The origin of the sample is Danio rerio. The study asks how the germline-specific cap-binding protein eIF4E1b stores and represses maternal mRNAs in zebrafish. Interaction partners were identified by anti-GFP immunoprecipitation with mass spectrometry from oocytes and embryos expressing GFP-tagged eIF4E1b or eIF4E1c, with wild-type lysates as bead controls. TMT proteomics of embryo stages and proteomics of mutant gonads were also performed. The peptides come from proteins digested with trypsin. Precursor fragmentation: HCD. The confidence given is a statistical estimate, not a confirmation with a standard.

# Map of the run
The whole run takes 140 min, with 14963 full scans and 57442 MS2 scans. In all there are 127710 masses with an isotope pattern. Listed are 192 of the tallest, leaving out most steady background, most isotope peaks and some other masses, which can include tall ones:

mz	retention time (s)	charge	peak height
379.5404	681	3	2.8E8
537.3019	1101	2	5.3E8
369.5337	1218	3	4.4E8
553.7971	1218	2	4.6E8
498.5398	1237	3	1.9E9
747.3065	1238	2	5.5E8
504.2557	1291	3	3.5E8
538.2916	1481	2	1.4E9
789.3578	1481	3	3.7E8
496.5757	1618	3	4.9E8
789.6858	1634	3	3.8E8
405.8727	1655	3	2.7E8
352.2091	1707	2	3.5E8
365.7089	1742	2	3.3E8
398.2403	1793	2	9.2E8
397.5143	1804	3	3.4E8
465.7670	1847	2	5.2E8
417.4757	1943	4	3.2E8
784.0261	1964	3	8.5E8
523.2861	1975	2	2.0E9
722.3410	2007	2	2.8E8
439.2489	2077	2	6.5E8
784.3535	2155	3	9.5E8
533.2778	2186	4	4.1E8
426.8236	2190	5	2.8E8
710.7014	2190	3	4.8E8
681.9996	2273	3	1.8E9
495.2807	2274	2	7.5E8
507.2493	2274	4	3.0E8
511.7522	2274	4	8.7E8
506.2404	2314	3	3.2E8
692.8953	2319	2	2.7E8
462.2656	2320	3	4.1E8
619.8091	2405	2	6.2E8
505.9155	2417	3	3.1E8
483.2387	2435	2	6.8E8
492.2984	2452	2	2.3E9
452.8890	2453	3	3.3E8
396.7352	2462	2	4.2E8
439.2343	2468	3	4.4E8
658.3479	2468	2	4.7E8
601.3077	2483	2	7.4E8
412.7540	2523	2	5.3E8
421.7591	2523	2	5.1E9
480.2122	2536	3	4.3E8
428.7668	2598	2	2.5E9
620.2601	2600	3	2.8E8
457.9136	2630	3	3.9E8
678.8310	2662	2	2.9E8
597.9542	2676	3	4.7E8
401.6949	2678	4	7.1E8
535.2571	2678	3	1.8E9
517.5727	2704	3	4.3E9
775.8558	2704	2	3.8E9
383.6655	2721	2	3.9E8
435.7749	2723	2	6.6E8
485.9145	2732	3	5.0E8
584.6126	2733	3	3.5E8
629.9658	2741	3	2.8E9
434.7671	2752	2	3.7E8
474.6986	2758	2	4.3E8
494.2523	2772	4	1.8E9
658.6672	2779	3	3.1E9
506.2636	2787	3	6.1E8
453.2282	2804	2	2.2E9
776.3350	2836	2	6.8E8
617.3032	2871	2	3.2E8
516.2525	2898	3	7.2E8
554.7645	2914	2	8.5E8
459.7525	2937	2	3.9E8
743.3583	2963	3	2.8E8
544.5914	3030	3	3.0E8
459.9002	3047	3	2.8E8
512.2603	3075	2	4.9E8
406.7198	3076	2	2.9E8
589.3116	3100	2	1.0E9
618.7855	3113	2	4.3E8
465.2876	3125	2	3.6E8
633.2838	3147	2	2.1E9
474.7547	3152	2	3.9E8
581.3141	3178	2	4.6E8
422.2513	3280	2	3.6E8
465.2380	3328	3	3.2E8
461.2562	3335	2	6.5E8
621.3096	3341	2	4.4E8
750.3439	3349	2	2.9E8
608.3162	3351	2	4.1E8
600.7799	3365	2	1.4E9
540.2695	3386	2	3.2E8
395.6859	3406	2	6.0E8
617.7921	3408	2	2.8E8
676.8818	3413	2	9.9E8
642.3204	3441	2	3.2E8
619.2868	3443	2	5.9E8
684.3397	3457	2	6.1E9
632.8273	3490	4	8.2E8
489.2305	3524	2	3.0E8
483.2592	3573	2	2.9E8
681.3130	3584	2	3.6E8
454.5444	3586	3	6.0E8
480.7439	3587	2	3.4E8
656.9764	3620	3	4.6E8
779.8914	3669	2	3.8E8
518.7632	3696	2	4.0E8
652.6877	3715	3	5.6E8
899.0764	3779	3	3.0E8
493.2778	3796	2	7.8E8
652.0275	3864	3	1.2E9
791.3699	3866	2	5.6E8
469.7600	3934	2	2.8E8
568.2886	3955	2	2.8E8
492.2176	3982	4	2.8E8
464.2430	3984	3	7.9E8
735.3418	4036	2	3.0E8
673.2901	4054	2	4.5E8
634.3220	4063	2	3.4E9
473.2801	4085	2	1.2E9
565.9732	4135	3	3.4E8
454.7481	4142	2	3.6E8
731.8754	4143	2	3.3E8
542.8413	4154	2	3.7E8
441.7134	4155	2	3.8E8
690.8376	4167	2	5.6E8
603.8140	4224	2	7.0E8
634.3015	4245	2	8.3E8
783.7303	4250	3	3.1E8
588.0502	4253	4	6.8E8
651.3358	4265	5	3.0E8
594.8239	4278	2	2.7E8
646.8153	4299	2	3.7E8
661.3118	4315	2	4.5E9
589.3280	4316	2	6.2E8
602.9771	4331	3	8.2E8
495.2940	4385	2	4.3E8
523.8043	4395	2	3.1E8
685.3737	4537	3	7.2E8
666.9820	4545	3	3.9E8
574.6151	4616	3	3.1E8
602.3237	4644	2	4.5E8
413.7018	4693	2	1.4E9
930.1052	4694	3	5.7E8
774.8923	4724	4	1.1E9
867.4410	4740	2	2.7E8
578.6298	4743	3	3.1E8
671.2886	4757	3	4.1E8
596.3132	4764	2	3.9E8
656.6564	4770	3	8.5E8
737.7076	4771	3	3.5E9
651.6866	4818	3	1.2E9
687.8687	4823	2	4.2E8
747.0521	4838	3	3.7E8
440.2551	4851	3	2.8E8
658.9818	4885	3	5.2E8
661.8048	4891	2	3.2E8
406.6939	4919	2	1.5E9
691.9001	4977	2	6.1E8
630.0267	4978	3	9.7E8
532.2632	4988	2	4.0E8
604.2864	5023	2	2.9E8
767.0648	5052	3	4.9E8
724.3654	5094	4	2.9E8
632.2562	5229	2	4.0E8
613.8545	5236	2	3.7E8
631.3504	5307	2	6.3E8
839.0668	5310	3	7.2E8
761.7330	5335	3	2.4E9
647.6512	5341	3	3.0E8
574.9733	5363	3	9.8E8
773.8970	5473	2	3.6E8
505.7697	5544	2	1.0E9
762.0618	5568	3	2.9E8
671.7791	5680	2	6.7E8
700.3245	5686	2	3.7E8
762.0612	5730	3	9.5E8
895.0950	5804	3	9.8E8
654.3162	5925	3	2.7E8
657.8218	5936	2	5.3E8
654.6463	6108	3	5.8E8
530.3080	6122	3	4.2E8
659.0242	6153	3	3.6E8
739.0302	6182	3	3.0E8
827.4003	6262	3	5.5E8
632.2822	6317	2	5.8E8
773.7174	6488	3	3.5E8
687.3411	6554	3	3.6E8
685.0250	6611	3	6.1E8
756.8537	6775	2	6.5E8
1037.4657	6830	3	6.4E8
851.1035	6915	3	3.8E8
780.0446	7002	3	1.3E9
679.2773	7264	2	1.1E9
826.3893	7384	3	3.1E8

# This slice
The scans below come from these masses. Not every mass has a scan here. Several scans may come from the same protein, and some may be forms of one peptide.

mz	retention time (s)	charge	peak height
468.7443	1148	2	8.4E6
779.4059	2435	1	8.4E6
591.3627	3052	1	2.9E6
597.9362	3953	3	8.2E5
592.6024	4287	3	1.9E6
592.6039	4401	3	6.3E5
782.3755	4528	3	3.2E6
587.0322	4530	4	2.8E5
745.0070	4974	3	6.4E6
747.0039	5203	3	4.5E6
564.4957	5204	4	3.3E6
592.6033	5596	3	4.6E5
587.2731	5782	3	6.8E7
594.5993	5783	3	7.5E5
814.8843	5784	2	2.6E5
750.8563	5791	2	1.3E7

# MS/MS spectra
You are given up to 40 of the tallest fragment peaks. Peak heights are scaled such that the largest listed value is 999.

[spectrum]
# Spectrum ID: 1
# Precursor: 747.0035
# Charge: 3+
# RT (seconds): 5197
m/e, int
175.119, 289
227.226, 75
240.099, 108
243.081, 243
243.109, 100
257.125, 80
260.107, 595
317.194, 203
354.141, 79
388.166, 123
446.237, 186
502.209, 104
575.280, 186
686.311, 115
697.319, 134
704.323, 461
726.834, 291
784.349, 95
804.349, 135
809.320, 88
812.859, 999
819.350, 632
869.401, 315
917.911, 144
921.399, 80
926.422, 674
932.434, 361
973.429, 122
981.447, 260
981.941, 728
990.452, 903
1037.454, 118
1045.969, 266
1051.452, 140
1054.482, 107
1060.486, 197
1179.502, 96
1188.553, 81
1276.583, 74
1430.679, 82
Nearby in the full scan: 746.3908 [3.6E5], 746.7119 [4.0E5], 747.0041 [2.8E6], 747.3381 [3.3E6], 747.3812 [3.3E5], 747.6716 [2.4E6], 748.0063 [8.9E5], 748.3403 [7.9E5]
Ions assigned:
  175.119 y1 +R
  317.194 y3 +AA
  446.237 y4 +E
  575.280 y5 +E
  704.323 y6 +E
  819.350 y7 +D
  932.434 y8 +L
  1060.486 y9 +Q
  1188.553 y10 +Q
  1430.679 y12 +LE
  784.349 y13++ +D[+21.9819]
  812.859 y14++ +G
  869.401 y15++ +I
  926.422 y16++ +N
  990.452 y17++ +Q
  1054.482 y18++ +Q
  260.107 b2 +MQ
  388.166 b3 +Q
  502.209 b4 +N
  809.320 b7 +IGD[+21.9819]
  1051.452 b9 +LE
  1179.502 b10 +Q
  686.311 y6-H2O
  804.349 y14-NH3++
  917.911 y16-NH3++
  981.447 y17-H2O++
  981.941 y17-NH3++
  1045.969 y18-NH3++
  243.081 b2-NH3
  243.109 internal QN
  257.125 internal QQ
Best candidate: MQQNIGDLEQQLDEEEAAR with a sodium ion in place of a proton (+21.982 Da); the site is not settled
Reliability: fairly high
Source protein: Myosin-9a isoform X1 (myh9a, A0A8M2BD16)

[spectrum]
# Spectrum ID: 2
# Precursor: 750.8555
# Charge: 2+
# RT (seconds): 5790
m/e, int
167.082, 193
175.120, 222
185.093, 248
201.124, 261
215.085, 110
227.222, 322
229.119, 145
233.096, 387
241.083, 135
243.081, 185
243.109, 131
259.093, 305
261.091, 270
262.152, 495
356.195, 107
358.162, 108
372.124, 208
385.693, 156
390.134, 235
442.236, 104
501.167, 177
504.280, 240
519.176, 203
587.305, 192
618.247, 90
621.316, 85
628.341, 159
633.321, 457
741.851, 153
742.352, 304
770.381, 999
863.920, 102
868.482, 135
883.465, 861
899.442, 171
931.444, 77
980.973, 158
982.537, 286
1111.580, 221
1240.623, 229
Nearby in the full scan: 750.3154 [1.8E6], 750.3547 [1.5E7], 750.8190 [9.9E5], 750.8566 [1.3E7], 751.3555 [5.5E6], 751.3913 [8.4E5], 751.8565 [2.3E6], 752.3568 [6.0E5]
Ions assigned:
  175.120 y1 +R
  262.152 y2 +S
  504.280 y4 +LE
  633.321 y5 +E
  770.381 y6 +H
  385.693 y6++
  883.465 y7 +L
  442.236 y7++
  982.537 y8 +V
  1111.580 y9 +E
  1240.623 y10 +E
  261.091 b2 +EM
  390.134 b3 +E
  519.176 b4 +E
  618.247 b5 +V
  243.081 b2-H2O
  372.124 b3-H2O
  501.167 b4-H2O
  233.096 a2
  741.851 parent-H2O++
  201.124 internal EV-CO
  229.119 internal EV
  241.083 internal EE-H2O
  259.093 internal EE
  358.162 internal EEV
Best candidate: EMEEVLHELESR
Reliability: high
Source protein: Myosin-9a isoform X1 (myh9a, A0A8M2BD16)

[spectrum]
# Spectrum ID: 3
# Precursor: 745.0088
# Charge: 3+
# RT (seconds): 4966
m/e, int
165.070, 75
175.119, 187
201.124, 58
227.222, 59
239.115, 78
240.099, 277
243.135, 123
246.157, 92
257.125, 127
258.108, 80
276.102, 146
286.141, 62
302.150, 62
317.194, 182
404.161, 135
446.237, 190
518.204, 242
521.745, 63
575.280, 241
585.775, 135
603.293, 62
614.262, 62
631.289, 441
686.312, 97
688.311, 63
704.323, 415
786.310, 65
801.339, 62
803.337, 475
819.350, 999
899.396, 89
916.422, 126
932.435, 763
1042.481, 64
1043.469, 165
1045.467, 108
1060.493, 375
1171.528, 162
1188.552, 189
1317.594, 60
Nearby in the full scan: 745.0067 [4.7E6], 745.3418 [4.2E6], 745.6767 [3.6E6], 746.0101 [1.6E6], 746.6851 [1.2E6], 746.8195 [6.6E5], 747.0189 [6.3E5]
Relative to scan 1, the neutral mass is about 5.98 Da lighter. Shared peaks include scan 1's y3, y4, y5, y6, y7, y8, y9 and y10. Shifted by that mass: scan 1's b7 to 803.337, b9 to 1045.467.
Ions assigned:
  175.119 y1 +R
  246.157 y2 +A
  317.194 y3 +A
  446.237 y4 +E
  575.280 y5 +E
  704.323 y6 +E
  819.350 y7 +D
  932.435 y8 +L
  1060.493 y9 +Q
  1188.552 y10 +Q
  1317.594 y11 +E
  276.102 b2 +M[+15.9949]Q
  404.161 b3 +Q
  518.204 b4 +N
  631.289 b5 +I
  688.311 b6 +G
  803.337 b7 +D
  916.422 b8 +L
  1045.467 b9 +E
  686.312 y6-H2O
  801.339 y7-H2O
  1042.481 y9-H2O
  521.745 y9-H2O++
  1171.528 y10-NH3
  585.775 y10-H2O++
  614.262 b5-NH3
  786.310 b7-NH3
  899.396 b8-NH3
  603.293 a5
  240.099 internal EQ-H2O
  243.135 internal LE
  257.125 internal QQ
  258.108 internal EQ
  286.141 internal IGD
Best candidate: M[+15.9949]QQNIGDLEQQLDEEEAAR
Reliability: high
Source protein: Myosin-9a isoform X1 (myh9a, A0A8M2BD16)

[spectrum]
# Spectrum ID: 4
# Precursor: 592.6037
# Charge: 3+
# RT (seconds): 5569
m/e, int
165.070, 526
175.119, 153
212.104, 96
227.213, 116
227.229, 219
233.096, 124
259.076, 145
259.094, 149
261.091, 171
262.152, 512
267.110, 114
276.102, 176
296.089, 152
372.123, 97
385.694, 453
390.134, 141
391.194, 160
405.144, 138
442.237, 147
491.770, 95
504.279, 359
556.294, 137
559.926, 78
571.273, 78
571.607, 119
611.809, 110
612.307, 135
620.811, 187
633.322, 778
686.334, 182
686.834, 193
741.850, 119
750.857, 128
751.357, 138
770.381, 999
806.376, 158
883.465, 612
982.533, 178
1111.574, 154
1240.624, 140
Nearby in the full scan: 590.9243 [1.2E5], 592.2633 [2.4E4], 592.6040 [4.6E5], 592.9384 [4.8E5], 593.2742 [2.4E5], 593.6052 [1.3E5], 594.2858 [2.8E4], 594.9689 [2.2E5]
Relative to scan 2, this peptide measures about 275.09 Da heavier. Shared peaks include scan 2's y5, y6, y6++, y7, y7++, y8, y9 and y10.
Ions assigned:
  175.119 y1 +R
  262.152 y2 +S
  391.194 y3 +E
  504.279 y4 +L
  633.322 y5 +E
  770.381 y6 +H
  385.694 y6++
  883.465 y7 +L
  442.237 y7++
  982.533 y8 +V
  491.770 y8++
  1111.574 y9 +E
  556.294 y9++
  1240.624 y10 +E
  620.811 y10++
  686.334 y11++ +M
  750.857 y12++ +E
  276.102 b2 +M[+15.9949]Q
  405.144 b3 +E
  611.809 y10-H2O++
  741.850 y12-H2O++
  806.376 y13-NH3++
  212.104 b2-CH4SO
  259.076 b2-NH3
  571.273 parent-CH4SO+++
  233.096 internal EM-CO
  259.094 internal EE
  261.091 internal EM
  267.110 internal HE
  372.123 internal EME-H2O
  390.134 internal EME
  571.607 parent-CH4SO+++ M+1
  612.307 y10-H2O++ M+1
  686.834 y11++ M+1
  751.357 y12++ M+1
Best candidate: M[+15.9949]QEMEEVLHELESR
Reliability: high
Source protein: Myosin-9a isoform X1 (myh9a, A0A8M2BD16)

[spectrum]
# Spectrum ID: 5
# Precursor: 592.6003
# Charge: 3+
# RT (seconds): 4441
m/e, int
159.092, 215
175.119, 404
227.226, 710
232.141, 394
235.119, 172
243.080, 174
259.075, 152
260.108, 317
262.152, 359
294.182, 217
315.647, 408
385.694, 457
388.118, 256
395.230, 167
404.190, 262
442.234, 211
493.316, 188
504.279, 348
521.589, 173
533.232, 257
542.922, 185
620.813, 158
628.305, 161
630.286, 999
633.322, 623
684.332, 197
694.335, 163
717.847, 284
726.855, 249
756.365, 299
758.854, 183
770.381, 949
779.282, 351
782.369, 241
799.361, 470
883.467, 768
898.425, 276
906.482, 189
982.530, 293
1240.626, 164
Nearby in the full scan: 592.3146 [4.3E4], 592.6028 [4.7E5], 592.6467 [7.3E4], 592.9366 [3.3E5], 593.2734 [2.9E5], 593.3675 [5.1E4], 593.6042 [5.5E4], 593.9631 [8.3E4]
Same precursor as scan 4, but 19 min earlier. A modification may sit on another residue here, which would move the fragments between the two sites. The peaks in common include scan 4's y5, y6, y6++, y7, y7++, y8, y10 and y10++.
Ions assigned:
  175.119 y1 +R
  262.152 y2 +S
  504.279 y4 +LE
  633.322 y5 +E
  770.381 y6 +H
  385.694 y6++
  883.467 y7 +L
  442.234 y7++
  982.530 y8 +V
  1240.626 y10 +EE
  620.813 y10++
  694.335 y11++ +M[+15.9949]
  758.854 y12++ +E
  260.108 b2 +MQ
  726.855 y12-CH4SO++
  243.080 b2-NH3
Best candidate: MQEM[+15.9949]EEVLHELESR
Reliability: fairly high
Source protein: Myosin-9a isoform X1 (myh9a, A0A8M2BD16)

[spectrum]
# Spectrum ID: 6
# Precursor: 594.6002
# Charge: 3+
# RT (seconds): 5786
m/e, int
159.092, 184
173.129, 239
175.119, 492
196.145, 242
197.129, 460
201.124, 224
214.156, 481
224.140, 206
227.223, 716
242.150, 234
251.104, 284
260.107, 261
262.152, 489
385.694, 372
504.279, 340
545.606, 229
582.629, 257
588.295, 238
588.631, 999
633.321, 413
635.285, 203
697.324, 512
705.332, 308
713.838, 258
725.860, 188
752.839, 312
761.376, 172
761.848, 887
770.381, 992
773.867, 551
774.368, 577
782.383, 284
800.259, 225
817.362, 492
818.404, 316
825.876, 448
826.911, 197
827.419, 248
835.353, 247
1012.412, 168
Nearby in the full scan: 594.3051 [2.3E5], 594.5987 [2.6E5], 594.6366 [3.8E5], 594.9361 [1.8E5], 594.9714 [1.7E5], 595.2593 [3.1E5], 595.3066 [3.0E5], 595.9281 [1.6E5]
Relative to scan 4, this peptide measures about 5.99 Da heavier. Recurring here: that scan's y1, y2, y4, y5, y6 and y6++.
Ions assigned:
  175.119 y1 +R
  262.152 y2 +S
  504.279 y4 +LE
  633.321 y5 +E
  770.381 y6 +H
  385.694 y6++
  697.324 y11++
  761.848 y12++ +E
  825.876 y13++ +Q
  260.107 b2 +MQ
  800.259 b6
  1012.412 b8 +VL
  752.839 y12-H2O++
  817.362 y13-NH3++
Best candidate: MQEMEEVLHELESR plus a sodium ion in place of a proton (+21.982 Da), site not determined
Reliability: fairly high
Source protein: Myosin-9a isoform X1 (myh9a, A0A8M2BD16)

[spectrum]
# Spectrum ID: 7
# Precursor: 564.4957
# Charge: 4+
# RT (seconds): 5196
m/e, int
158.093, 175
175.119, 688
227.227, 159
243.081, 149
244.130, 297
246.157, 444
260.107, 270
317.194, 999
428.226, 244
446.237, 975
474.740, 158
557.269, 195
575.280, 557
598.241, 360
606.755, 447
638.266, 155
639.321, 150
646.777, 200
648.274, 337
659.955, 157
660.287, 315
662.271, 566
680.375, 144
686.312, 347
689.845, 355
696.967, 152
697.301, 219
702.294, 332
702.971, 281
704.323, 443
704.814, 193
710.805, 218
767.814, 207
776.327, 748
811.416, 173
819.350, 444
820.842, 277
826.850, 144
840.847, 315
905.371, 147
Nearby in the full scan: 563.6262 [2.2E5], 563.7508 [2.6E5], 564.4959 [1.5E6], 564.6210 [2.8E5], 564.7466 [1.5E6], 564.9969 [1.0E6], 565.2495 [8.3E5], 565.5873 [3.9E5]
Relative to scan 1, the neutral mass is about 15.97 Da heavier. Shared peaks include scan 1's b2, y1, y3, y4, y5, y6 and y7. Shifted by that mass, divided by the ion's charge: scan 1's y14++ to 820.842.
Ions assigned:
  175.119 y1 +R
  246.157 y2 +A
  317.194 y3 +A
  446.237 y4 +E
  575.280 y5 +E
  704.323 y6 +E
  819.350 y7 +D
  820.842 y14++
  260.107 b2 +MQ
  158.093 y1-NH3
  428.226 y4-H2O
  557.269 y5-H2O
  686.312 y6-H2O
  243.081 b2-NH3
Best candidate: MQQNIGDLEQQLDEEEAAR with a calcium ion in place of two protons (+37.947 Da); the site is not settled
Reliability: fairly high
Source protein: Myosin-9a isoform X1 (myh9a, A0A8M2BD16)

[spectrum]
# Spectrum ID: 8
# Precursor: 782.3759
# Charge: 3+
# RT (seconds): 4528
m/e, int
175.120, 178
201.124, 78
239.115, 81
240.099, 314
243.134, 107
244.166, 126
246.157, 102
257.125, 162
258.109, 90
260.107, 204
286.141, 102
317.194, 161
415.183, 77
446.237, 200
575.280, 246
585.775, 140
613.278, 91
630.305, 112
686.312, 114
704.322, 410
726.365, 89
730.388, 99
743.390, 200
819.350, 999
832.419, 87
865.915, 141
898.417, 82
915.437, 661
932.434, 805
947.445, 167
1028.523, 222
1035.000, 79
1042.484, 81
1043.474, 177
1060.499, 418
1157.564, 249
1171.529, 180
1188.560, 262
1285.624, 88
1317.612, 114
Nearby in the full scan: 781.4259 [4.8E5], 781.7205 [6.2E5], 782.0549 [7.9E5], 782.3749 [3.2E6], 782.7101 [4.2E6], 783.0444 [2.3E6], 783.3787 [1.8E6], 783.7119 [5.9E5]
Relative to scan 7, the neutral mass is about 90.15 Da heavier. The peaks in common include scan 7's y1, y2, y3, y4, y5, y6 and y7.
Ions assigned:
  175.120 y1 +R
  246.157 y2 +A
  317.194 y3 +A
  446.237 y4 +E
  575.280 y5 +E
  704.322 y6 +E
  819.350 y7 +D
  932.434 y8 +L
  1060.499 y9 +Q
  1188.560 y10 +Q
  630.305 b5
  743.390 b6 +I
  915.437 b8 +GD
  1028.523 b9 +L
  1157.564 b10 +E
  1285.624 b11 +Q
  686.312 y6-H2O
  1042.484 y9-H2O
  1171.529 y10-NH3
  585.775 y10-H2O++
  613.278 b5-NH3
  726.365 b6-NH3
  898.417 b8-NH3
  240.099 internal EQ-H2O
  243.134 internal LE
  257.125 internal QQ
  258.109 internal EQ
  260.107 internal MQ
  286.141 internal IGD
  415.183 internal GDLE
Best candidate: KMQQNIGDLEQQLDEEEAAR
Reliability: high
Source protein: Myosin-9a isoform X1 (myh9a, A0A8M2BD16)

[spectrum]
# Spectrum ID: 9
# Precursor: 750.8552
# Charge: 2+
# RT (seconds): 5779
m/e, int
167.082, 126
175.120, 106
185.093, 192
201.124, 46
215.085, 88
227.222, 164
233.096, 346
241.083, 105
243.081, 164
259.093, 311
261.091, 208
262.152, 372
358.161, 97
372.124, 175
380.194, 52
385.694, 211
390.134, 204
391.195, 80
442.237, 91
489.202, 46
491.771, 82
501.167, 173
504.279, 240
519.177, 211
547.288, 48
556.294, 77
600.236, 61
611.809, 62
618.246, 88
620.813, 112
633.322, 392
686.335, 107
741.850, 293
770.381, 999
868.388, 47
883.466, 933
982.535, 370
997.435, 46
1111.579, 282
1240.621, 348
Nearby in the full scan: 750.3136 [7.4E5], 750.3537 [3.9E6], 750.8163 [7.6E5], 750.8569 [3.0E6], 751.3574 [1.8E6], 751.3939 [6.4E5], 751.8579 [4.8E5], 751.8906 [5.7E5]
The same precursor as scan 2 and at about the same time. The peaks in common include scan 2's y5, y6, y6++, y7, y7++, y8, y9 and y10.
Ions assigned:
  175.120 y1 +R
  262.152 y2 +S
  391.195 y3 +E
  504.279 y4 +L
  633.322 y5 +E
  770.381 y6 +H
  385.694 y6++
  883.466 y7 +L
  442.237 y7++
  982.535 y8 +V
  491.771 y8++
  1111.579 y9 +E
  556.294 y9++
  1240.621 y10 +E
  620.813 y10++
  686.335 y11++ +M
  261.091 b2 +EM
  390.134 b3 +E
  519.177 b4 +E
  618.246 b5 +V
  868.388 b7 +LH
  997.435 b8 +E
  547.288 y9-H2O++
  611.809 y10-H2O++
  243.081 b2-H2O
  372.124 b3-H2O
  501.167 b4-H2O
  600.236 b5-H2O
  233.096 a2
  741.850 parent-H2O++
  241.083 internal EE-H2O
  259.093 internal EE
  358.161 internal EEV
  380.194 internal LHE
  489.202 internal MEEV
Best candidate: EMEEVLHELESR
Reliability: high
Source protein: Myosin-9a isoform X1 (myh9a, A0A8M2BD16)

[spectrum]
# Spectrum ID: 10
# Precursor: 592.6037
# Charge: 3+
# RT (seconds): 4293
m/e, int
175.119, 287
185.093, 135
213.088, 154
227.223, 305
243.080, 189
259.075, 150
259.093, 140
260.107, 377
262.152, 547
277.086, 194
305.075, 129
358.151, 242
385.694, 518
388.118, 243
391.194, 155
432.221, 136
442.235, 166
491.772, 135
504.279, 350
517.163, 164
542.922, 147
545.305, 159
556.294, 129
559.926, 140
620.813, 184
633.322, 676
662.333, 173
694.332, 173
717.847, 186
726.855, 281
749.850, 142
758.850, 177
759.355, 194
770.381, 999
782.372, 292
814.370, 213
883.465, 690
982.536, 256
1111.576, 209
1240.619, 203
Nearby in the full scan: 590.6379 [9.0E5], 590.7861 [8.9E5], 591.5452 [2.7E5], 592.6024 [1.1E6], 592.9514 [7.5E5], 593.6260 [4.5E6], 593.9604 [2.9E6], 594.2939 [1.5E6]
Same precursor as scan 4, but 21 min earlier. A modification may sit on another residue here, which would move the fragments between the two sites. The peaks in common include scan 4's y7, y7++, y8, y8++, y9, y9++, y10 and y10++.
Ions assigned:
  175.119 y1 +R
  262.152 y2 +S
  391.194 y3 +E
  504.279 y4 +L
  633.322 y5 +E
  770.381 y6 +H
  385.694 y6++
  883.465 y7 +L
  442.235 y7++
  982.536 y8 +V
  491.772 y8++
  1111.576 y9 +E
  556.294 y9++
  1240.619 y10 +E
  620.813 y10++
  694.332 y11++ +M[+15.9949]
  758.850 y12++ +E
  260.107 b2 +MQ
  662.333 y11-CH4SO++
  726.855 y12-CH4SO++
  749.850 y12-H2O++
  814.370 y13-NH3++
  243.080 b2-NH3
  259.075 internal EM[+15.9949]-H2O
  259.093 internal EE
  277.086 internal EM[+15.9949]
  759.355 y12++ M+1
Best candidate: MQEM[+15.9949]EEVLHELESR
Reliability: high
Source protein: Myosin-9a isoform X1 (myh9a, A0A8M2BD16)

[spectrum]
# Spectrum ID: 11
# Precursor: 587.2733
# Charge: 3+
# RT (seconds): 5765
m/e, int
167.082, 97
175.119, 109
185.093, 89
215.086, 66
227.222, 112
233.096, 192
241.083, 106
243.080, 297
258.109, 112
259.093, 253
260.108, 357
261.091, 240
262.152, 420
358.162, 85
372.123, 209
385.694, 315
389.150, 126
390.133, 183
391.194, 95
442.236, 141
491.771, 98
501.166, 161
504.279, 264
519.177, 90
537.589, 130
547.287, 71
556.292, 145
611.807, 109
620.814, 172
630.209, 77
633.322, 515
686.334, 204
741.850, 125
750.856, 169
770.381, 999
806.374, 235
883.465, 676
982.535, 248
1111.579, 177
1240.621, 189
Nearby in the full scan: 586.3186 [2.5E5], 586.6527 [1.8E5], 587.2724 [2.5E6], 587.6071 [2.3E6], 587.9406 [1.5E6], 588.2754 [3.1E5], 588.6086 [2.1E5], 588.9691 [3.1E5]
Against scan 5, the neutral mass is about 15.98 Da lighter. Shared peaks include scan 5's y5, y6, y6++, y7, y7++, y8, y10 and y10++. Moved by the same mass, divided by the ion's charge: that scan's y11++ to 686.334, y12++ to 750.856.
Ions assigned:
  175.119 y1 +R
  262.152 y2 +S
  391.194 y3 +E
  504.279 y4 +L
  633.322 y5 +E
  770.381 y6 +H
  385.694 y6++
  883.465 y7 +L
  442.236 y7++
  982.535 y8 +V
  491.771 y8++
  1111.579 y9 +E
  556.292 y9++
  1240.621 y10 +E
  620.814 y10++
  686.334 y11++ +M
  750.856 y12++ +E
  260.108 b2 +MQ
  389.150 b3 +E
  547.287 y9-H2O++
  611.807 y10-H2O++
  741.850 y12-H2O++
  806.374 y13-NH3++
  243.080 b2-NH3
  372.123 b3-NH3
  233.096 internal EM-CO
  241.083 internal EE-H2O
  258.109 internal QE
  259.093 internal EE
  261.091 internal EM
  358.162 internal EEV
  390.133 internal EME
  519.177 internal EMEE
Best candidate: MQEMEEVLHELESR
Reliability: high
Source protein: Myosin-9a isoform X1 (myh9a, A0A8M2BD16)

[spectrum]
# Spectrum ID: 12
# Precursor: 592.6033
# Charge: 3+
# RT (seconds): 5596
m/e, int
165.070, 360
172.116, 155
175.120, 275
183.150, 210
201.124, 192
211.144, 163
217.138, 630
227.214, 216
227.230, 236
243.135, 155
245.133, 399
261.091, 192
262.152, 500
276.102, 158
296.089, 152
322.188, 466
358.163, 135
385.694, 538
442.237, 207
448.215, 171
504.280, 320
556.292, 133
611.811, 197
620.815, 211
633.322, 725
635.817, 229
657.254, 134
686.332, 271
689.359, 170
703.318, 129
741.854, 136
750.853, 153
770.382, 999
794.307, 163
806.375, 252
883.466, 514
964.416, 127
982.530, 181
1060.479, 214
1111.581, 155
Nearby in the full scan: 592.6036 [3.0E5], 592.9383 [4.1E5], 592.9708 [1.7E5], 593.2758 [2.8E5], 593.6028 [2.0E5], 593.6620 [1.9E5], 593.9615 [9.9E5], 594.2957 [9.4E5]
Same precursor as scan 4 and at about the same time. Shared peaks include that scan's y7, y7++, y8, y9, y9++, y10++, y11++ and y12++.
Ions assigned:
  175.120 y1 +R
  262.152 y2 +S
  504.280 y4 +LE
  633.322 y5 +E
  770.382 y6 +H
  385.694 y6++
  883.466 y7 +L
  442.237 y7++
  982.530 y8 +V
  1111.581 y9 +E
  556.292 y9++
  620.815 y10++ +E
  686.332 y11++ +M
  750.853 y12++ +E
  276.102 b2 +M[+15.9949]Q
  611.811 y10-H2O++
  741.854 y12-H2O++
  806.375 y13-NH3++
  243.135 internal EL
  261.091 internal EM
  358.163 internal EEV
Best candidate: M[+15.9949]QEMEEVLHELESR
Reliability: high
Source protein: Myosin-9a isoform X1 (myh9a, A0A8M2BD16)

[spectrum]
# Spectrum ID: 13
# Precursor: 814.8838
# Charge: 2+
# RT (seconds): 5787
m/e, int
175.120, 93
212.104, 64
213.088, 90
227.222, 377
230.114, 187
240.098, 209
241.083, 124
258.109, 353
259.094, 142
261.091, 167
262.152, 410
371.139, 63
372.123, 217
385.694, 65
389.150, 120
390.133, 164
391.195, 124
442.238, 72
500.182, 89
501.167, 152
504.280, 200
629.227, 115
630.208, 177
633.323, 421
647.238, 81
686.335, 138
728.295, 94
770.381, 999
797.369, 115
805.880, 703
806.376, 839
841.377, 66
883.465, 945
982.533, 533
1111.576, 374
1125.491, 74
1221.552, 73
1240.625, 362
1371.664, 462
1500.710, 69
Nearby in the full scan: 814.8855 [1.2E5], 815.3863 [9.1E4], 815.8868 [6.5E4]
Compared with scan 2, the neutral mass is about 128.06 Da heavier. The peaks in common include scan 2's y5, y6, y6++, y7, y7++, y8, y9 and y10. Shifted by that mass: scan 2's b2 to 389.150 (b3 here), b4 to 647.238 (b5 here).
Ions assigned:
  175.120 y1 +R
  262.152 y2 +S
  391.195 y3 +E
  504.280 y4 +L
  633.323 y5 +E
  770.381 y6 +H
  385.694 y6++
  883.465 y7 +L
  442.238 y7++
  982.533 y8 +V
  1111.576 y9 +E
  1240.625 y10 +E
  1371.664 y11 +M
  686.335 y11++
  1500.710 y12 +E
  258.109 b2 +QE
  389.150 b3 +M
  647.238 b5 +EE
  1125.491 b9
  240.098 b2-H2O
  241.083 b2-NH3
  371.139 b3-H2O
  372.123 b3-NH3
  500.182 b4-H2O
  501.167 b4-NH3
  629.227 b5-H2O
  630.208 b5-NH3
  728.295 b6-H2O
  841.377 b7-H2O
  1221.552 b10-NH3
  230.114 a2
  805.880 parent-H2O++
  806.376 parent-NH3++
  259.094 internal EE
  261.091 internal EM
  390.133 internal EME
Best candidate: QEMEEVLHELESR
Reliability: high
Source protein: Myosin-9a isoform X1 (myh9a, A0A8M2BD16)

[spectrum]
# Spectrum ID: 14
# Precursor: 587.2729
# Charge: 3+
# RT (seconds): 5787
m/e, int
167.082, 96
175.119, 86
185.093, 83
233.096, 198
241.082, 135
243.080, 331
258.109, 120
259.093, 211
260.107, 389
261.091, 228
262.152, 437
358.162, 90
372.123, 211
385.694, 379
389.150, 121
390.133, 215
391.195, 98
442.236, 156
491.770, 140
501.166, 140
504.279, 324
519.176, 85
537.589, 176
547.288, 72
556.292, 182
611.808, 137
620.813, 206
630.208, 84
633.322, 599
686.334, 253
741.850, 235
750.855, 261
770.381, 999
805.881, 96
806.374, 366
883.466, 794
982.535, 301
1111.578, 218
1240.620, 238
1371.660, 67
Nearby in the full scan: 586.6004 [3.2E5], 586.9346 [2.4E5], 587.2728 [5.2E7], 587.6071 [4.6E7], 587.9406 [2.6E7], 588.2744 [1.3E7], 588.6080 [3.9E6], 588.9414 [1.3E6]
Same precursor as scan 11 and at about the same time. The peaks in common include scan 11's y8, y8++, y9, y9++, y10, y10++, y11++ and y12++.
Ions assigned:
  175.119 y1 +R
  262.152 y2 +S
  391.195 y3 +E
  504.279 y4 +L
  633.322 y5 +E
  770.381 y6 +H
  385.694 y6++
  883.466 y7 +L
  442.236 y7++
  982.535 y8 +V
  491.770 y8++
  1111.578 y9 +E
  556.292 y9++
  1240.620 y10 +E
  620.813 y10++
  1371.660 y11 +M
  686.334 y11++
  750.855 y12++ +E
  260.107 b2 +MQ
  389.150 b3 +E
  547.288 y9-H2O++
  611.808 y10-H2O++
  741.850 y12-H2O++
  805.881 y13-H2O++
  806.374 y13-NH3++
  243.080 b2-NH3
  372.123 b3-NH3
  233.096 internal EM-CO
  241.082 internal EE-H2O
  258.109 internal QE
  259.093 internal EE
  261.091 internal EM
  358.162 internal EEV
  390.133 internal EME
  519.176 internal EMEE
Best candidate: MQEMEEVLHELESR
Reliability: high
Source protein: Myosin-9a isoform X1 (myh9a, A0A8M2BD16)

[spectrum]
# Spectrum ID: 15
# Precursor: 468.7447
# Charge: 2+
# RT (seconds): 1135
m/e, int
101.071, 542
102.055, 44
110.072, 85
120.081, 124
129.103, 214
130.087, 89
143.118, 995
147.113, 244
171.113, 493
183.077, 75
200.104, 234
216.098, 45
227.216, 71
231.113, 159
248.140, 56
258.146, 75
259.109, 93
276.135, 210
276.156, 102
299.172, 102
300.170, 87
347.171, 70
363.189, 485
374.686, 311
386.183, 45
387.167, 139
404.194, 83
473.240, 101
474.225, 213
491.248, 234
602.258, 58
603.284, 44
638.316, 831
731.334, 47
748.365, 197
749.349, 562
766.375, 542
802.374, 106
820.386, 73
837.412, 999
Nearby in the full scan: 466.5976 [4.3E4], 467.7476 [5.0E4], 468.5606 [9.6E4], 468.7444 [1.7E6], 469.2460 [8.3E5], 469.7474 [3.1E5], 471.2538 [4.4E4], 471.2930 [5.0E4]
Ions assigned:
  147.113 y1 +K
  276.156 y2 +E
  363.189 y3 +S
  491.248 y4 +Q
  638.316 y5 +F
  766.375 y6 +Q
  837.412 y7 +A
  171.113 b2 +VA
  299.172 b3 +Q
  129.103 y1-H2O
  130.087 y1-NH3
  258.146 y2-H2O
  473.240 y4-H2O
  474.225 y4-NH3
  748.365 y6-H2O
  749.349 y6-NH3
  374.686 y6-H2O++
  820.386 y7-NH3
  143.118 a2
  200.104 internal AQ
  216.098 internal QS
  248.140 internal QF-CO
  276.135 internal QF
  347.171 internal AQF
  404.194 internal QFQ
  101.071 imm(Q)
  102.055 imm(E)
  120.081 imm(F)
Best candidate: VAQFQSEK
Reliability: high
Source protein: Myosin-9a isoform X1 (myh9a, A0A8M2BD16)

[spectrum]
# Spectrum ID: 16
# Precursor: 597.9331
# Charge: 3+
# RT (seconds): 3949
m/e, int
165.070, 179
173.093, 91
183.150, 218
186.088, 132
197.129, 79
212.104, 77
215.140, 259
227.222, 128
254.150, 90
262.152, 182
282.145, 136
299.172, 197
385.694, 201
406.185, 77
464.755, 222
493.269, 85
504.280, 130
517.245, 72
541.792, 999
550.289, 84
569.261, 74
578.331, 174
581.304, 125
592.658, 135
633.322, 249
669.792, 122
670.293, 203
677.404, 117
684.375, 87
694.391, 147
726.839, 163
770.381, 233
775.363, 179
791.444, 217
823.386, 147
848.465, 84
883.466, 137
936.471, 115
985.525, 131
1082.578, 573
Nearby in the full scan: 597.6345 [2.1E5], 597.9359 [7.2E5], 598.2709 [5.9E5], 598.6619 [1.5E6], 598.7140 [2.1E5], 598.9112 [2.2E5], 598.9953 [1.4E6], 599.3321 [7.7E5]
Compared with scan 4, the neutral mass is about 15.99 Da heavier. Recurring here: scan 4's y2, y4, y5, y6, y6++ and y7.
Ions assigned:
  262.152 y2 +SR
  504.280 y4 +LE
  633.322 y5 +E
  770.381 y6 +H
  385.694 y6++
  883.466 y7 +L
  212.104 b2-CH4SO
Best candidate: M[+15.9949]QEM[+15.9949]EEVLHELESR
Reliability: fairly high
Source protein: Myosin-9a isoform X1 (myh9a, A0A8M2BD16)

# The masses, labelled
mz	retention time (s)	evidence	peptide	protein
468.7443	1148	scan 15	VAQFQSEK	myh9a
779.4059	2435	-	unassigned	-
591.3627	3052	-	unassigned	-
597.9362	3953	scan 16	M[+15.9949]QEM[+15.9949]EEVLHELESR	myh9a
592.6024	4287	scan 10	MQEM[+15.9949]EEVLHELESR	myh9a
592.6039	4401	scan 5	MQEM[+15.9949]EEVLHELESR	myh9a
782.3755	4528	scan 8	KMQQNIGDLEQQLDEEEAAR	myh9a
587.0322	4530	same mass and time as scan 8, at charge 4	KMQQNIGDLEQQLDEEEAAR	myh9a
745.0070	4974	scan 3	M[+15.9949]QQNIGDLEQQLDEEEAAR	myh9a
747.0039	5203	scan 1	MQQNIGDLEQQLDEEEAAR with a sodium ion in place of a proton (+21.982 Da); the site is not settled	myh9a
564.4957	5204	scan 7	MQQNIGDLEQQLDEEEAAR + a calcium ion in place of two protons (+37.947 Da) (site open)	myh9a
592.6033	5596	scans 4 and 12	M[+15.9949]QEMEEVLHELESR	myh9a
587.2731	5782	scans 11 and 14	MQEMEEVLHELESR	myh9a
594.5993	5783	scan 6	MQEMEEVLHELESR, carrying a sodium ion in place of a proton (+21.982 Da) at an undetermined site	myh9a
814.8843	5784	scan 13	QEMEEVLHELESR	myh9a
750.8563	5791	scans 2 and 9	EMEEVLHELESR	myh9a

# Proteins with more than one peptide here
- Scans 1, 2, 3, 4, 5, 6, 7, 8, 9, 10, 11, 12, 13, 14, 15 and 16: 6 peptides of Myosin-9a isoform X1 (myh9a, A0A8M2BD16). These scans cover residues 914-927, 935-942 and 944-963 of its 1961 residues.